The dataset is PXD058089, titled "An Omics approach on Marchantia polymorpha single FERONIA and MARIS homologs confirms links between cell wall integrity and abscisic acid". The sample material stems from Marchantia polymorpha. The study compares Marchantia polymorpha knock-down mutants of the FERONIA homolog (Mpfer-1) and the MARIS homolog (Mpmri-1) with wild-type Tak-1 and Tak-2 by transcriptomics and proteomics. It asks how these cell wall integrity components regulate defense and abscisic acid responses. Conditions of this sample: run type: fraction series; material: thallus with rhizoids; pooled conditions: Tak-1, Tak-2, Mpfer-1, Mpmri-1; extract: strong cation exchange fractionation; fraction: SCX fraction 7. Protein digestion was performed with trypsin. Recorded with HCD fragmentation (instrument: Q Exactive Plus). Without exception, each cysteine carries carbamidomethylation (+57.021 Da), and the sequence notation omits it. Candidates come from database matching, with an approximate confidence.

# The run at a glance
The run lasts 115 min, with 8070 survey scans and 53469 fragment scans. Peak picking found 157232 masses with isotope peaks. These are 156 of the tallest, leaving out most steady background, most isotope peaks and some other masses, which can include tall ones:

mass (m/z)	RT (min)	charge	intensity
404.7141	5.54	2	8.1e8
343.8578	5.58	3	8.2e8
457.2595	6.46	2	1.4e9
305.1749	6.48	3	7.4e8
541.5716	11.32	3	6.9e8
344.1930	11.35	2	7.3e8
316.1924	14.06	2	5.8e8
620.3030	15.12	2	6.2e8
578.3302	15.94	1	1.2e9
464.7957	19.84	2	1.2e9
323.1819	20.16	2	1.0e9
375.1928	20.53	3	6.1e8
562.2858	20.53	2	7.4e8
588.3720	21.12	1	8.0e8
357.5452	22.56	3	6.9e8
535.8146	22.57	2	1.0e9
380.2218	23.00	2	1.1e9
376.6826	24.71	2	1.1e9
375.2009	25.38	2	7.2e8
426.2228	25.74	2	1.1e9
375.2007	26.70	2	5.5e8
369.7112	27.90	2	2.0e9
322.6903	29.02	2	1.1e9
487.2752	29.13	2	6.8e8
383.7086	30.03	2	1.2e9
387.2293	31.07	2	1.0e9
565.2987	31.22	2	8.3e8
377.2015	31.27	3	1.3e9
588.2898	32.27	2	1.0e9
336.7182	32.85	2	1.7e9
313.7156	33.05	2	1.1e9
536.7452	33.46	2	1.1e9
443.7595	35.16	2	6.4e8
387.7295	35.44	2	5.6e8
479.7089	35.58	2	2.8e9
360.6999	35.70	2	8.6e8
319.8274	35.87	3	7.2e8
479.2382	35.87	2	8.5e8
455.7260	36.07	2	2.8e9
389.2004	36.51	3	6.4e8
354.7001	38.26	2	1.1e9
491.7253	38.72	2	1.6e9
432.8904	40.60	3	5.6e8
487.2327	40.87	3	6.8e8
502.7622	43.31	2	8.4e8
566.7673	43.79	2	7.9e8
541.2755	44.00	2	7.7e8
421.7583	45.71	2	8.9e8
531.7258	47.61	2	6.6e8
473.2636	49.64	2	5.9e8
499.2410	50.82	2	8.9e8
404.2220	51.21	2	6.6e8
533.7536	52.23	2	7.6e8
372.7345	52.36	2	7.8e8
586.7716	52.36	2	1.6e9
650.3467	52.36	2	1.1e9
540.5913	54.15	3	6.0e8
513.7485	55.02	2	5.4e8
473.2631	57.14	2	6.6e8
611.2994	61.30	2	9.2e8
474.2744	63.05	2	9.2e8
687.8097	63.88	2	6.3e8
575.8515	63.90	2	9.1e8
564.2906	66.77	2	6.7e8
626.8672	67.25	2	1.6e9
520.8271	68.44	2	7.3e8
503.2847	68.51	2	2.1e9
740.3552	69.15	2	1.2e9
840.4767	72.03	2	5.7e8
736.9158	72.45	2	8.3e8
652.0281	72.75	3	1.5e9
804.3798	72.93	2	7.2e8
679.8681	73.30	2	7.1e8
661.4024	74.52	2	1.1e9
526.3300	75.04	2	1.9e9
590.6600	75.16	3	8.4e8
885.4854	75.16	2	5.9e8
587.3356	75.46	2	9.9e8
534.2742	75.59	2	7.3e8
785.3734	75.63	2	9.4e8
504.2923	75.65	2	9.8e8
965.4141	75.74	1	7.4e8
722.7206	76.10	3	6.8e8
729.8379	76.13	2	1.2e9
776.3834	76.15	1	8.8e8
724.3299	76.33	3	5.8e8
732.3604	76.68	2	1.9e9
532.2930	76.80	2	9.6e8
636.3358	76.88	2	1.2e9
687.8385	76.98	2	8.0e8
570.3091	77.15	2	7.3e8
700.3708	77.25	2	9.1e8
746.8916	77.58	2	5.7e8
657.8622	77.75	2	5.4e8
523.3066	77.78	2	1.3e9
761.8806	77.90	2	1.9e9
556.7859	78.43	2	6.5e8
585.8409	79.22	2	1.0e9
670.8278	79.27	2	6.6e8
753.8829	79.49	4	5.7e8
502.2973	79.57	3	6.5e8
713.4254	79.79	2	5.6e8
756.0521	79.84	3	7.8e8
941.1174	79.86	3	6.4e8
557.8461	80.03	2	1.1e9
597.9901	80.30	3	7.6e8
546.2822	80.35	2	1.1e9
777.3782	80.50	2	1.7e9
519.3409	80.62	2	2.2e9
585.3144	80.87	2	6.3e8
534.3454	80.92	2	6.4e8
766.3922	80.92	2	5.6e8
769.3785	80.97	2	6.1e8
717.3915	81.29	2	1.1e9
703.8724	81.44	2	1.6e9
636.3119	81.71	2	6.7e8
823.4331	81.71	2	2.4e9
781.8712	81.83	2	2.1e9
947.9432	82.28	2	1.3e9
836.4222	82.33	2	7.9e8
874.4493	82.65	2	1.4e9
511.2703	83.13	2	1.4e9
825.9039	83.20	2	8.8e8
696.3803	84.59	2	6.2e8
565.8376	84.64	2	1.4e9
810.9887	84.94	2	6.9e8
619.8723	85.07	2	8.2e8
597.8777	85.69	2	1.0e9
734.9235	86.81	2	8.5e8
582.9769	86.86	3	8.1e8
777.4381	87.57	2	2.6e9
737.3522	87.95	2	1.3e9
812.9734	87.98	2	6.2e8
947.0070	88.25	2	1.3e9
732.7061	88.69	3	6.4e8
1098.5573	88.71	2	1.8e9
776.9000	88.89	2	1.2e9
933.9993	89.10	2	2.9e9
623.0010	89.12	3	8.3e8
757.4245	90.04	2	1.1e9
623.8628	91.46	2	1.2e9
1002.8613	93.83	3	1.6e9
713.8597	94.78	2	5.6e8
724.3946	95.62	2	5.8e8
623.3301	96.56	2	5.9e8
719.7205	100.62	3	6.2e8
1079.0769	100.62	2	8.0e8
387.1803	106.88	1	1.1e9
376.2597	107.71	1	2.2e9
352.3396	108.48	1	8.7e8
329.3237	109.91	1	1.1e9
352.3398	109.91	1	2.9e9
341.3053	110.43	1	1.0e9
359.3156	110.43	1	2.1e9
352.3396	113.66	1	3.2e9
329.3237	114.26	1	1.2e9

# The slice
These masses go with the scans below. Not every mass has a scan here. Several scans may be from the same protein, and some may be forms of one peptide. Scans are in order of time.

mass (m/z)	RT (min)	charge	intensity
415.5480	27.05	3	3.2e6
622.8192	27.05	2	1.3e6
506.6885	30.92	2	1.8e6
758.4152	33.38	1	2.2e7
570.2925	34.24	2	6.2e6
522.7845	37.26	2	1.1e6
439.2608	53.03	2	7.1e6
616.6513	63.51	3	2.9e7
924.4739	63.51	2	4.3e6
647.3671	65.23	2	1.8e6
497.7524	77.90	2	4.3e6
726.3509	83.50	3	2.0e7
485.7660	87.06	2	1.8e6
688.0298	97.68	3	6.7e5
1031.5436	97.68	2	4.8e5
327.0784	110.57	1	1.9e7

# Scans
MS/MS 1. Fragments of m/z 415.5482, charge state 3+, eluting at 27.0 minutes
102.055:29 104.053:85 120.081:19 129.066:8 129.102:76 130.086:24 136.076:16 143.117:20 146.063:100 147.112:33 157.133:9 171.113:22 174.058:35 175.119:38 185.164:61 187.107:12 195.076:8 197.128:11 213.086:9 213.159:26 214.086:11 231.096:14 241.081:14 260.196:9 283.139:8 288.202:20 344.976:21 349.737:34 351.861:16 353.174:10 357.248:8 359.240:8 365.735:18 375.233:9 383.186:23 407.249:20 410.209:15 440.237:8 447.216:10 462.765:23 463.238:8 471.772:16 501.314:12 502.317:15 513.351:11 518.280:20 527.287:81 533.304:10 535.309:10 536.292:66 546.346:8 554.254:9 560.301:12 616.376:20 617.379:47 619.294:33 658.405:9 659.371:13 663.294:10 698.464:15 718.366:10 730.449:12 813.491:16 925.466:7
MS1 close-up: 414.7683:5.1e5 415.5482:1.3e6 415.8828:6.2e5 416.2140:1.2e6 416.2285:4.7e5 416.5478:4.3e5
Peptide call: [Acetyl]-MEEDGKRPLK
Estimated confidence: 0.99
Peaks accounted for:
ion	m/z
E immonium	102.055
M immonium	104.053
y1-H2O	129.102
y1-NH3	130.086
a1	146.063
y1	147.112
b1	174.058
y2	260.196
y6^2	349.737
y3	357.248
y7^2	407.249
y8-H2O^2	462.765
y8^2	471.772
y4	513.351
y9-H2O^2	527.287
y9^2	536.292
y6	698.464
y7	813.491

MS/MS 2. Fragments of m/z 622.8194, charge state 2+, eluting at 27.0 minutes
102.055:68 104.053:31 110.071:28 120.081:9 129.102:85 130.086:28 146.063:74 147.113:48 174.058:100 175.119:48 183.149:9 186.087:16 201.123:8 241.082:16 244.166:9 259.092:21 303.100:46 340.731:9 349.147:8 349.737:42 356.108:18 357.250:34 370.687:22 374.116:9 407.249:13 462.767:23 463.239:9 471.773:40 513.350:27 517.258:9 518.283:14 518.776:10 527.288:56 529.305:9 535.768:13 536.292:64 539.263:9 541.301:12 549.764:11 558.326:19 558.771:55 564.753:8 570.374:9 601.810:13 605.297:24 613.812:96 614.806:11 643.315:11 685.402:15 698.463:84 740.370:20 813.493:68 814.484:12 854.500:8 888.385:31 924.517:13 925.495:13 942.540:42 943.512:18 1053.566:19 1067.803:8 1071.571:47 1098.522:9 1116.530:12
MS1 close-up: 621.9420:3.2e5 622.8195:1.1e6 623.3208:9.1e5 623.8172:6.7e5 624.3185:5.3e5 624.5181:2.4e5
The same neutral mass as scan 1, in a different charge state and at about the same time. Shared peaks include scan 1's y3, y4, y6, y6^2, y7, y7^2, y8^2 and y9^2.
Peptide call: [Acetyl]-MEEDGKRPLK
Estimated confidence: 0.99
Peaks accounted for:
ion	m/z
E immonium	102.055
M immonium	104.053
y1-H2O	129.102
y1-NH3	130.086
a1	146.063
y1	147.113
b1	174.058
internal EE-H2O	241.082
internal EE	259.092
b2	303.100
y6^2	349.737
internal EED-H2O	356.108
y3	357.250
internal EED	374.116
y7^2	407.249
y8-H2O^2	462.767
y8^2	471.773
y4	513.350
y9-H2O^2	527.288
y9^2	536.292
b9^2	549.764
p-H2O^2	613.812
y6	698.463
y7	813.493
b7	888.385
y8-H2O	924.517
y8	942.540
y9-H2O	1053.566
y9	1071.571
b9	1098.522

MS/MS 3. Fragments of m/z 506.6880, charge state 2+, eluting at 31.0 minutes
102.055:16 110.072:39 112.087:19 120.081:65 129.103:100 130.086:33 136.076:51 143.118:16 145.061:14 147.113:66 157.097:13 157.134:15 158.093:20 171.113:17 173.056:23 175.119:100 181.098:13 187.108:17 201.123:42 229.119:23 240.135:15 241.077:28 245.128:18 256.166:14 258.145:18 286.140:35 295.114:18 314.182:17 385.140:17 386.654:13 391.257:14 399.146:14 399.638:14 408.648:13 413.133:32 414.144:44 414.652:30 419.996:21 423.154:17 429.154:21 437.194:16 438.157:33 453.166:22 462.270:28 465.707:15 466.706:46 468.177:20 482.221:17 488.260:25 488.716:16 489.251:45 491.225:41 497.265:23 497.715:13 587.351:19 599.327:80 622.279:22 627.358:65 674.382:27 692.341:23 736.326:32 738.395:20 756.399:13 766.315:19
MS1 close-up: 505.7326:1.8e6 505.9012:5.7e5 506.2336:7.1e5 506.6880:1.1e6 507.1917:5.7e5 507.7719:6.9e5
Peptide call: no reliable match

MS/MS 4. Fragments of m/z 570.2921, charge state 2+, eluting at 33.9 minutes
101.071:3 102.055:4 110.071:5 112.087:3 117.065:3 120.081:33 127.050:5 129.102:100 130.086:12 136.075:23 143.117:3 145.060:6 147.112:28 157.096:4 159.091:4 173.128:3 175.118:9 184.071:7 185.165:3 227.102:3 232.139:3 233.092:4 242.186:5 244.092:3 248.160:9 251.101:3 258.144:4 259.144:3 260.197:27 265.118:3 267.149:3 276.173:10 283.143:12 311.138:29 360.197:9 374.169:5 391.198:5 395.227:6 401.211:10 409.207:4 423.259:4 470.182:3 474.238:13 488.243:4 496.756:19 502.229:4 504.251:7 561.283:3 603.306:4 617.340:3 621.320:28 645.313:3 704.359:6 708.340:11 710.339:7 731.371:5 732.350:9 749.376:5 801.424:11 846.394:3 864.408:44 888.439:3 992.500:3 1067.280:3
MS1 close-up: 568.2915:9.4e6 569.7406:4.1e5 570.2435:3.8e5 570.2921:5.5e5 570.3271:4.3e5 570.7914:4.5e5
Peptide call: FKDQPEFTK
Estimated confidence: 0.99
Peaks accounted for:
ion	m/z
Q immonium	101.071
E immonium	102.055
F immonium	120.081
y1-H2O	129.102
y1-NH3	130.086
y1	147.112
y2	248.160
b2-NH3	259.144
b2	276.173
b3-NH3	374.169
b3	391.198
y3	395.227
y8-NH3^2	488.243
y8^2	496.756
b4-NH3	502.229
p-H2O^2	561.283
y5-H2O	603.306
y5	621.320
y6-H2O	731.371
y6-NH3	732.350
y6	749.376
y7-H2O	846.394
y7	864.408
y8	992.500

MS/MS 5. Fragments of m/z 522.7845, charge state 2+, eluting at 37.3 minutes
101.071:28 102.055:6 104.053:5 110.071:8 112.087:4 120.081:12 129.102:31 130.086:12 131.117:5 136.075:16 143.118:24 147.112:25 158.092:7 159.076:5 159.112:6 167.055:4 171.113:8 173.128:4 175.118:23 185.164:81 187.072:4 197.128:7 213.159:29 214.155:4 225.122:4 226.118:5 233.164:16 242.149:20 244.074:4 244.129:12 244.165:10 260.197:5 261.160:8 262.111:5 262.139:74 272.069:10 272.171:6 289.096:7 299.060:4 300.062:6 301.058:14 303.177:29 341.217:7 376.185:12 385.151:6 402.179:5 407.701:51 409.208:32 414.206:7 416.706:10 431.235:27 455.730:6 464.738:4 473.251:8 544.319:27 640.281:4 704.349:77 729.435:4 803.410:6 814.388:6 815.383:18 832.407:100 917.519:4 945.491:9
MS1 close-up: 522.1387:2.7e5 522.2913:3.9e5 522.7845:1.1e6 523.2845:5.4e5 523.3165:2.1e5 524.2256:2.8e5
Peptide call: VLQCLQGAR
Estimated confidence: 0.99
Peaks accounted for:
ion	m/z
Q immonium	101.071
R-NH3 immonium	112.087
y1-NH3	158.092
y1	175.118
a2	185.164
b2	213.159
internal LQ-CO	214.155
internal LQ	242.149
internal QC	289.096
y3	303.177
b3	341.217
internal LQC	402.179
y4-NH3	414.206
y7^2	416.706
y4	431.235
y8-NH3^2	464.738
y8^2	473.251
y5	544.319
y6	704.349
y7-NH3	815.383
y7	832.407
y8	945.491

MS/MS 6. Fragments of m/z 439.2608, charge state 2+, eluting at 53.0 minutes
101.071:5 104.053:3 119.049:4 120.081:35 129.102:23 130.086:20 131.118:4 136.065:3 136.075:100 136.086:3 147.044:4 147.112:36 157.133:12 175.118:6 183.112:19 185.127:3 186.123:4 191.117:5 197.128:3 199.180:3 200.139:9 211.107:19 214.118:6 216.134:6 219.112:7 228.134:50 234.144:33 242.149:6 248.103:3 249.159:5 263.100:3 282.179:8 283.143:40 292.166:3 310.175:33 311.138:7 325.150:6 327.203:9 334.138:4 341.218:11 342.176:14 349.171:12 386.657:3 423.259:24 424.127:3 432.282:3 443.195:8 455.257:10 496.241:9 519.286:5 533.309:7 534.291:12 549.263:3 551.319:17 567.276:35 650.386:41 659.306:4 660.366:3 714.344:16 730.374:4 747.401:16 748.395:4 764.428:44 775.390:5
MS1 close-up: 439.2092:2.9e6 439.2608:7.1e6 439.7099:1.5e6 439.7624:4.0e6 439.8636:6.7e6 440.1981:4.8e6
Peptide call: LNVQLYK
Estimated confidence: 0.99
Peaks accounted for:
ion	m/z
Q immonium	101.071
y1-H2O	129.102
y1-NH3	130.086
Y immonium	136.075
y1	147.112
internal NV-CO	186.123
a2	200.139
b2-NH3	211.107
internal NV	214.118
b2	228.134
internal QL	242.149
y2-H2O	292.166
y2	310.175
b3	327.203
internal VQL	341.218
internal NVQ	342.176
y3	423.259
b4	455.257
y4-H2O	533.309
y4-NH3	534.291
y4	551.319
y5	650.386
y6-NH3	747.401
y6	764.428

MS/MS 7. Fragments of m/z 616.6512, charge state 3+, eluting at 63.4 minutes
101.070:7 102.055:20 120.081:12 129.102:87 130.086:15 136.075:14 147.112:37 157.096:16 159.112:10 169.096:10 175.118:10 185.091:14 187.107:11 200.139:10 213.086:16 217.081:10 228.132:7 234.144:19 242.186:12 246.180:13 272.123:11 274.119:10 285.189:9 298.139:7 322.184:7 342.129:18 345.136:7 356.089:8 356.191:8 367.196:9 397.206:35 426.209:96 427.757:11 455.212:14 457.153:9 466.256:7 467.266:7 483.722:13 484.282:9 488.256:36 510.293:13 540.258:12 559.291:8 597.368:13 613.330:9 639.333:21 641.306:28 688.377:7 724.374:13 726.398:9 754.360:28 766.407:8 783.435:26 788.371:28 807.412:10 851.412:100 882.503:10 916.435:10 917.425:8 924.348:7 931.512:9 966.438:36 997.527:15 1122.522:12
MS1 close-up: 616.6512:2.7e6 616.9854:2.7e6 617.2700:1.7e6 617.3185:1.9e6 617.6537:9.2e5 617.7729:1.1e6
Peptide call: LKQNLEGVDPDEIYSK
Estimated confidence: 0.99
Peaks accounted for:
ion	m/z
Q immonium	101.070
E immonium	102.055
y1-H2O	129.102
y1-NH3	130.086
Y immonium	136.075
y1	147.112
internal GV	157.096
internal DP-CO	185.091
internal NL-CO	200.139
internal DP	213.086
internal NL	228.132
y2	234.144
b2	242.186
internal GVD	272.123
internal PDE	342.129
internal QNL	356.191
y3	397.206
y7^2	426.209
internal PDEI	455.212
internal DPDE	457.153
y8^2	483.722
b4	484.282
y4	510.293
b5	597.368
y5	639.333
y6	754.360
b7-NH3	766.407
b7	783.435
y7	851.412
b8	882.503
y8	966.438
b9	997.527
y10	1122.522

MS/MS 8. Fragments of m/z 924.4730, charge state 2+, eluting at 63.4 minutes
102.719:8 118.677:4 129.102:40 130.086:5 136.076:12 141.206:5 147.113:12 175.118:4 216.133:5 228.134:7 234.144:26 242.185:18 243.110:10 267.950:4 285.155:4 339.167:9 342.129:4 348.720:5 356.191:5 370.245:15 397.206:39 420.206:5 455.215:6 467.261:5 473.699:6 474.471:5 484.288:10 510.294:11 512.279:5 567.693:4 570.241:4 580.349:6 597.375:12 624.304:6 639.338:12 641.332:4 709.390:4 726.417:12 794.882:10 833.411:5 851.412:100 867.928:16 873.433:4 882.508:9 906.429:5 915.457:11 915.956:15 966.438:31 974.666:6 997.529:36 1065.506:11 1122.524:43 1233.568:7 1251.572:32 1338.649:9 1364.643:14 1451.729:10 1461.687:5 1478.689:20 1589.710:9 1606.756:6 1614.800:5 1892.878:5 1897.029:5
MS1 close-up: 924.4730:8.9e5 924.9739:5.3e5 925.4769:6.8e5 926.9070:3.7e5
Same neutral mass as scan 7, at another charge and at about the same time. Recurring here: scan 7's y1, y2, y3, y4, y5, y7, y8 and y10.
Peptide call: LKQNLEGVDPDEIYSK
Estimated confidence: 0.99
Peaks accounted for:
ion	m/z
y1-H2O	129.102
y1-NH3	130.086
Y immonium	136.076
y1	147.113
y2-H2O	216.133
internal NL	228.134
y2	234.144
b2	242.185
internal QN	243.110
internal PDE	342.129
internal QNL	356.191
b3	370.245
y3	397.206
internal PDEI	455.215
b4-NH3	467.261
b4	484.288
y4	510.294
b5-NH3	580.349
b5	597.375
y5	639.338
b6-NH3	709.390
b6	726.417
y14-H2O^2	794.882
y7-H2O	833.411
y7	851.412
y15^2	867.928
b8	882.508
p-H2O^2	915.457
p-NH3^2	915.956
y8	966.438
b9	997.529
y9	1065.506
y10	1122.524
y11-H2O	1233.568
y11	1251.572
b12	1338.649
y12	1364.643
b13	1451.729
y13-NH3	1461.687
y13	1478.689
y14-NH3	1589.710
y14	1606.756
b14	1614.800

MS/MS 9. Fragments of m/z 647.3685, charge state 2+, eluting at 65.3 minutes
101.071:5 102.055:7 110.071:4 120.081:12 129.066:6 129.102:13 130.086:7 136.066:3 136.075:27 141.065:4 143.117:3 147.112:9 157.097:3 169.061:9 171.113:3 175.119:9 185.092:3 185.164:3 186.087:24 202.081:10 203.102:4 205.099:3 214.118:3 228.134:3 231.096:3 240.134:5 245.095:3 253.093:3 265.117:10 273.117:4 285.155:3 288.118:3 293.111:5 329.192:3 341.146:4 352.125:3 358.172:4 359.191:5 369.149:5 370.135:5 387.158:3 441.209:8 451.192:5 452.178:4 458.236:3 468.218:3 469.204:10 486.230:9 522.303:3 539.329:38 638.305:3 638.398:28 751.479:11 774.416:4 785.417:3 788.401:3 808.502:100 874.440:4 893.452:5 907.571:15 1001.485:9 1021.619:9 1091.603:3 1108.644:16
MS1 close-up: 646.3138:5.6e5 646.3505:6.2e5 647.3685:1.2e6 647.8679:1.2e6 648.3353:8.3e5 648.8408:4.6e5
Peptide call: GQSNVGIVPLGPR
Estimated confidence: 0.99
Peaks accounted for:
ion	m/z
Q immonium	101.071
internal VG-CO	129.102
internal GI-CO	143.117
internal VG	157.097
b2-NH3	169.061
internal GI	171.113
y1	175.119
b2	186.087
internal SN	202.081
internal NV	214.118
b3	273.117
y3	329.192
internal SNVG	358.172
b4-H2O	369.149
b4-NH3	370.135
b4	387.158
a5	458.236
b5-H2O	468.218
b5-NH3	469.204
b5	486.230
y5-NH3	522.303
y5	539.329
y6	638.398
y7	751.479
y8	808.502
y9	907.571
y10	1021.619
y11	1108.644

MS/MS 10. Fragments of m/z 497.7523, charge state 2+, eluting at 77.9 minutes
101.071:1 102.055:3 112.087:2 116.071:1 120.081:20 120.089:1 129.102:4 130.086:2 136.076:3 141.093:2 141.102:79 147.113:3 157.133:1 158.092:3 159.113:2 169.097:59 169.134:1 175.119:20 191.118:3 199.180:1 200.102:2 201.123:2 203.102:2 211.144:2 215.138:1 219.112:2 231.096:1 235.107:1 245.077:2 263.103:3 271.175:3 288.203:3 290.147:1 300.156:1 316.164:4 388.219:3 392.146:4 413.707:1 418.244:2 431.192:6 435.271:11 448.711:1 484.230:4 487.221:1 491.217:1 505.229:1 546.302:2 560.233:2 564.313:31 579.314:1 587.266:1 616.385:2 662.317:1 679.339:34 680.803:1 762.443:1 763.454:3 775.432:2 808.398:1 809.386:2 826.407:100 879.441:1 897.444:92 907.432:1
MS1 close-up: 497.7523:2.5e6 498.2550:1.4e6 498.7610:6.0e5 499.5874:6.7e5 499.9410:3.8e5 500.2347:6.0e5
Peptide call: PAFDEFLR
Estimated confidence: 0.99
Peaks accounted for:
ion	m/z
E immonium	102.055
R-NH3 immonium	112.087
F immonium	120.081
a2	141.102
y1-NH3	158.092
b2	169.097
y1	175.119
internal AF-CO	191.118
internal AF	219.112
internal FD-CO	235.107
internal DE	245.077
internal FD	263.103
y2-NH3	271.175
y2	288.203
b3	316.164
internal FDE	392.146
y6^2	413.707
y3-NH3	418.244
b4	431.192
y3	435.271
internal DEFL	505.229
y4-H2O	546.302
b5	560.233
y4	564.313
y5-NH3	662.317
y5	679.339
y6-H2O	808.398
y6-NH3	809.386
y6	826.407
y7-H2O	879.441
y7	897.444

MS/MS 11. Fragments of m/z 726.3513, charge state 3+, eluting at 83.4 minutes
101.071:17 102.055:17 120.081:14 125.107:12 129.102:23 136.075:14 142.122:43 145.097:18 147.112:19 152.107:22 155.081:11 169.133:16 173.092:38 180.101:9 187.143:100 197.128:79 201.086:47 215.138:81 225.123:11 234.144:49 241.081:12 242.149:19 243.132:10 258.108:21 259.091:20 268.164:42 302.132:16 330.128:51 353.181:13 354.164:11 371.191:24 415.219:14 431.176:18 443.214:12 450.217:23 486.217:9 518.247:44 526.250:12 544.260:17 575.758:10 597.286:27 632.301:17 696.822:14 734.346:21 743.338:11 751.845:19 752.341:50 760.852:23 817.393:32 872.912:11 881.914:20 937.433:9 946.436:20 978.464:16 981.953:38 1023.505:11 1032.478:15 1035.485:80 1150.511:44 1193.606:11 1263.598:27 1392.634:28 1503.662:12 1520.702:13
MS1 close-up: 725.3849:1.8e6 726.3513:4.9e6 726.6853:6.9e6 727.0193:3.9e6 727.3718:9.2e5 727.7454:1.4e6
Peptide call: LTAEEIQELDGPFHFSESK
Estimated confidence: 0.99
Peaks accounted for:
ion	m/z
Q immonium	101.071
E immonium	102.055
F immonium	120.081
y1-H2O	129.102
y1	147.112
internal GP	155.081
y3-H2O^2	173.092
a2	187.143
b2-H2O	197.128
internal AE	201.086
b2	215.138
internal EI-H2O	225.123
y2	234.144
internal EE-H2O	241.081
internal IQ	242.149
internal EI	243.132
internal QE	258.108
internal EE	259.091
b3-H2O	268.164
internal TAE	302.132
internal AEE	330.128
internal EIQ-H2O	353.181
internal EIQ	371.191
b4	415.219
internal TAEE	431.176
internal AEEI	443.214
y4	450.217
internal QELD	486.217
y9^2	518.247
b5-H2O	526.250
b5	544.260
y10^2	575.758
y5	597.286
y11^2	632.301
y12^2	696.822
y6	734.346
y13-H2O^2	751.845
y13-NH3^2	752.341
y13^2	760.852
y14^2	817.393
y15-H2O^2	872.912
y15^2	881.914
y16-H2O^2	937.433
y16^2	946.436
y8	978.464
y17^2	981.953
y18^2	1032.478
y9	1035.485
y10	1150.511
y11	1263.598
y12	1392.634
y13-NH3	1503.662
y13	1520.702

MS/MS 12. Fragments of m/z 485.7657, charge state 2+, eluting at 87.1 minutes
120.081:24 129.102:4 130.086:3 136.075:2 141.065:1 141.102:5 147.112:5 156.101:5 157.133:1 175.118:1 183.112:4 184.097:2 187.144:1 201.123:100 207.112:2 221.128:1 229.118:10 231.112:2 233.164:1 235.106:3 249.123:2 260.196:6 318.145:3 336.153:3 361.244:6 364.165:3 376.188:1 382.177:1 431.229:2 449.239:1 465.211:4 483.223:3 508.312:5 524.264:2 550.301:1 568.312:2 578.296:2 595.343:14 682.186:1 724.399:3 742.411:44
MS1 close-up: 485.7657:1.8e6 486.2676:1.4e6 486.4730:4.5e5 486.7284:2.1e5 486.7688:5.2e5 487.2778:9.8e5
Peptide call: DIFSFTLK
Estimated confidence: 0.99
Peaks accounted for:
ion	m/z
F immonium	120.081
y1-H2O	129.102
y1-NH3	130.086
y1	147.112
a2	201.123
internal FS-CO	207.112
internal FT-CO	221.128
b2	229.118
internal FT-H2O	231.112
internal FS	235.106
internal FT	249.123
y2	260.196
internal SFT-H2O	318.145
internal SFT	336.153
y3	361.244
internal FSF-H2O	364.165
b3	376.188
internal FSF	382.177
internal SFTL	449.239
internal FSFT	483.223
y4	508.312
y5	595.343
y6-H2O	724.399
y6	742.411

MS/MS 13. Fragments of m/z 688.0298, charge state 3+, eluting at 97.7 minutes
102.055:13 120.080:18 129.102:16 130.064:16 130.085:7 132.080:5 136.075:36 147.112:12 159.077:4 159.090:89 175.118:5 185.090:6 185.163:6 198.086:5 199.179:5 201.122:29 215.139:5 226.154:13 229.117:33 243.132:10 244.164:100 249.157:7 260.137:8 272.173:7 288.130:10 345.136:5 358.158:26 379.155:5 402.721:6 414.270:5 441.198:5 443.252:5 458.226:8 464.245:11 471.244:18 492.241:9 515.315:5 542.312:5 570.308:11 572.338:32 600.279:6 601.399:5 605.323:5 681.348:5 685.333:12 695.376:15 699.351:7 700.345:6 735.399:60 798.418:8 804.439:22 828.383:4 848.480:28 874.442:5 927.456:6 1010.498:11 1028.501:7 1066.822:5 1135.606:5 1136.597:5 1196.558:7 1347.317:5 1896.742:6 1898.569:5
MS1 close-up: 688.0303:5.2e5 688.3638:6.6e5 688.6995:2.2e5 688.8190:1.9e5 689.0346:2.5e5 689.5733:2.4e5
Peptide call: VEELVDLETWIYGTGIPK
Estimated confidence: 0.99
Peaks accounted for:
ion	m/z
E immonium	102.055
y1-H2O	129.102
y1-NH3	130.085
Y immonium	136.075
y1	147.112
internal GT	159.077
W immonium	159.090
a2	201.122
internal EL-CO	215.139
y2-H2O	226.154
b2	229.117
internal EL	243.132
y2	244.164
y5-H2O^2	249.157
internal TW-CO	260.137
internal TW	288.130
b3	358.158
internal YGTG	379.155
y4	414.270
b4	471.244
y5	515.315
a5	542.312
b5	570.308
y6	572.338
b6	685.333
y7	735.399
b7	798.418
y8	848.480
b8	927.456
b9-H2O	1010.498
b9	1028.501
y10	1135.606

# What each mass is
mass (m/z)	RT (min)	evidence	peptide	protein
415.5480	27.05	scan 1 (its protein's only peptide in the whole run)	[Acetyl]-MEEDGKRPLK	Glycolipid transfer protein domain-containing protein (A0A176W0H8) (rests on one peptide)
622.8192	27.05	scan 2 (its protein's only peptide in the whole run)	[Acetyl]-MEEDGKRPLK	Glycolipid transfer protein domain-containing protein (A0A176W0H8) (rests on one peptide)
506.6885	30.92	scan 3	unknown	-
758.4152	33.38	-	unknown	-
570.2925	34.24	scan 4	FKDQPEFTK	Calponin-homology (CH) domain-containing protein (A0A176WTV7)
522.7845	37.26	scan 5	VLQCLQGAR	Golgi apparatus protein 1 (A0A2R6W7Q9)
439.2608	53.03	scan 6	LNVQLYK	Golgi apparatus protein 1 (A0A2R6W7Q9)
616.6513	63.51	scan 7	LKQNLEGVDPDEIYSK	Calponin-homology (CH) domain-containing protein (A0A176WTV7)
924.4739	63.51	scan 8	LKQNLEGVDPDEIYSK	Calponin-homology (CH) domain-containing protein (A0A176WTV7)
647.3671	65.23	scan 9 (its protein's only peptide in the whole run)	GQSNVGIVPLGPR	Uncharacterized protein (A0A176WEA4) (rests on one peptide)
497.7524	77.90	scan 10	PAFDEFLR	Calponin-homology (CH) domain-containing protein (A0A176WTV7)
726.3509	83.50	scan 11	LTAEEIQELDGPFHFSESK	Calponin-homology (CH) domain-containing protein (A0A176WTV7)
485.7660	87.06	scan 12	DIFSFTLK	Golgi apparatus protein 1 (A0A2R6W7Q9)
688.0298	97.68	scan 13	VEELVDLETWIYGTGIPK	Calponin-homology (CH) domain-containing protein (A0A176WTV7)
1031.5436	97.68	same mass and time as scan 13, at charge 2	VEELVDLETWIYGTGIPK	Calponin-homology (CH) domain-containing protein (A0A176WTV7)
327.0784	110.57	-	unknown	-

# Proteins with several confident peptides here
- Scans 4, 7, 8, 10, 11 and 13: 5 peptides of Calponin-homology (CH) domain-containing protein (AXG93_1154s1670, A0A176WTV7). These scans cover residues 1235-1259, 1279-1286, 1313-1330 and 1380-1398 of its 1480 residues.
- Scans 5, 6 and 12: 3 peptides of Golgi apparatus protein 1 (MARPO_0133s0036, A0A2R6W7Q9). These scans cover residues 248-254, 398-406 and 541-548 of its 867 residues.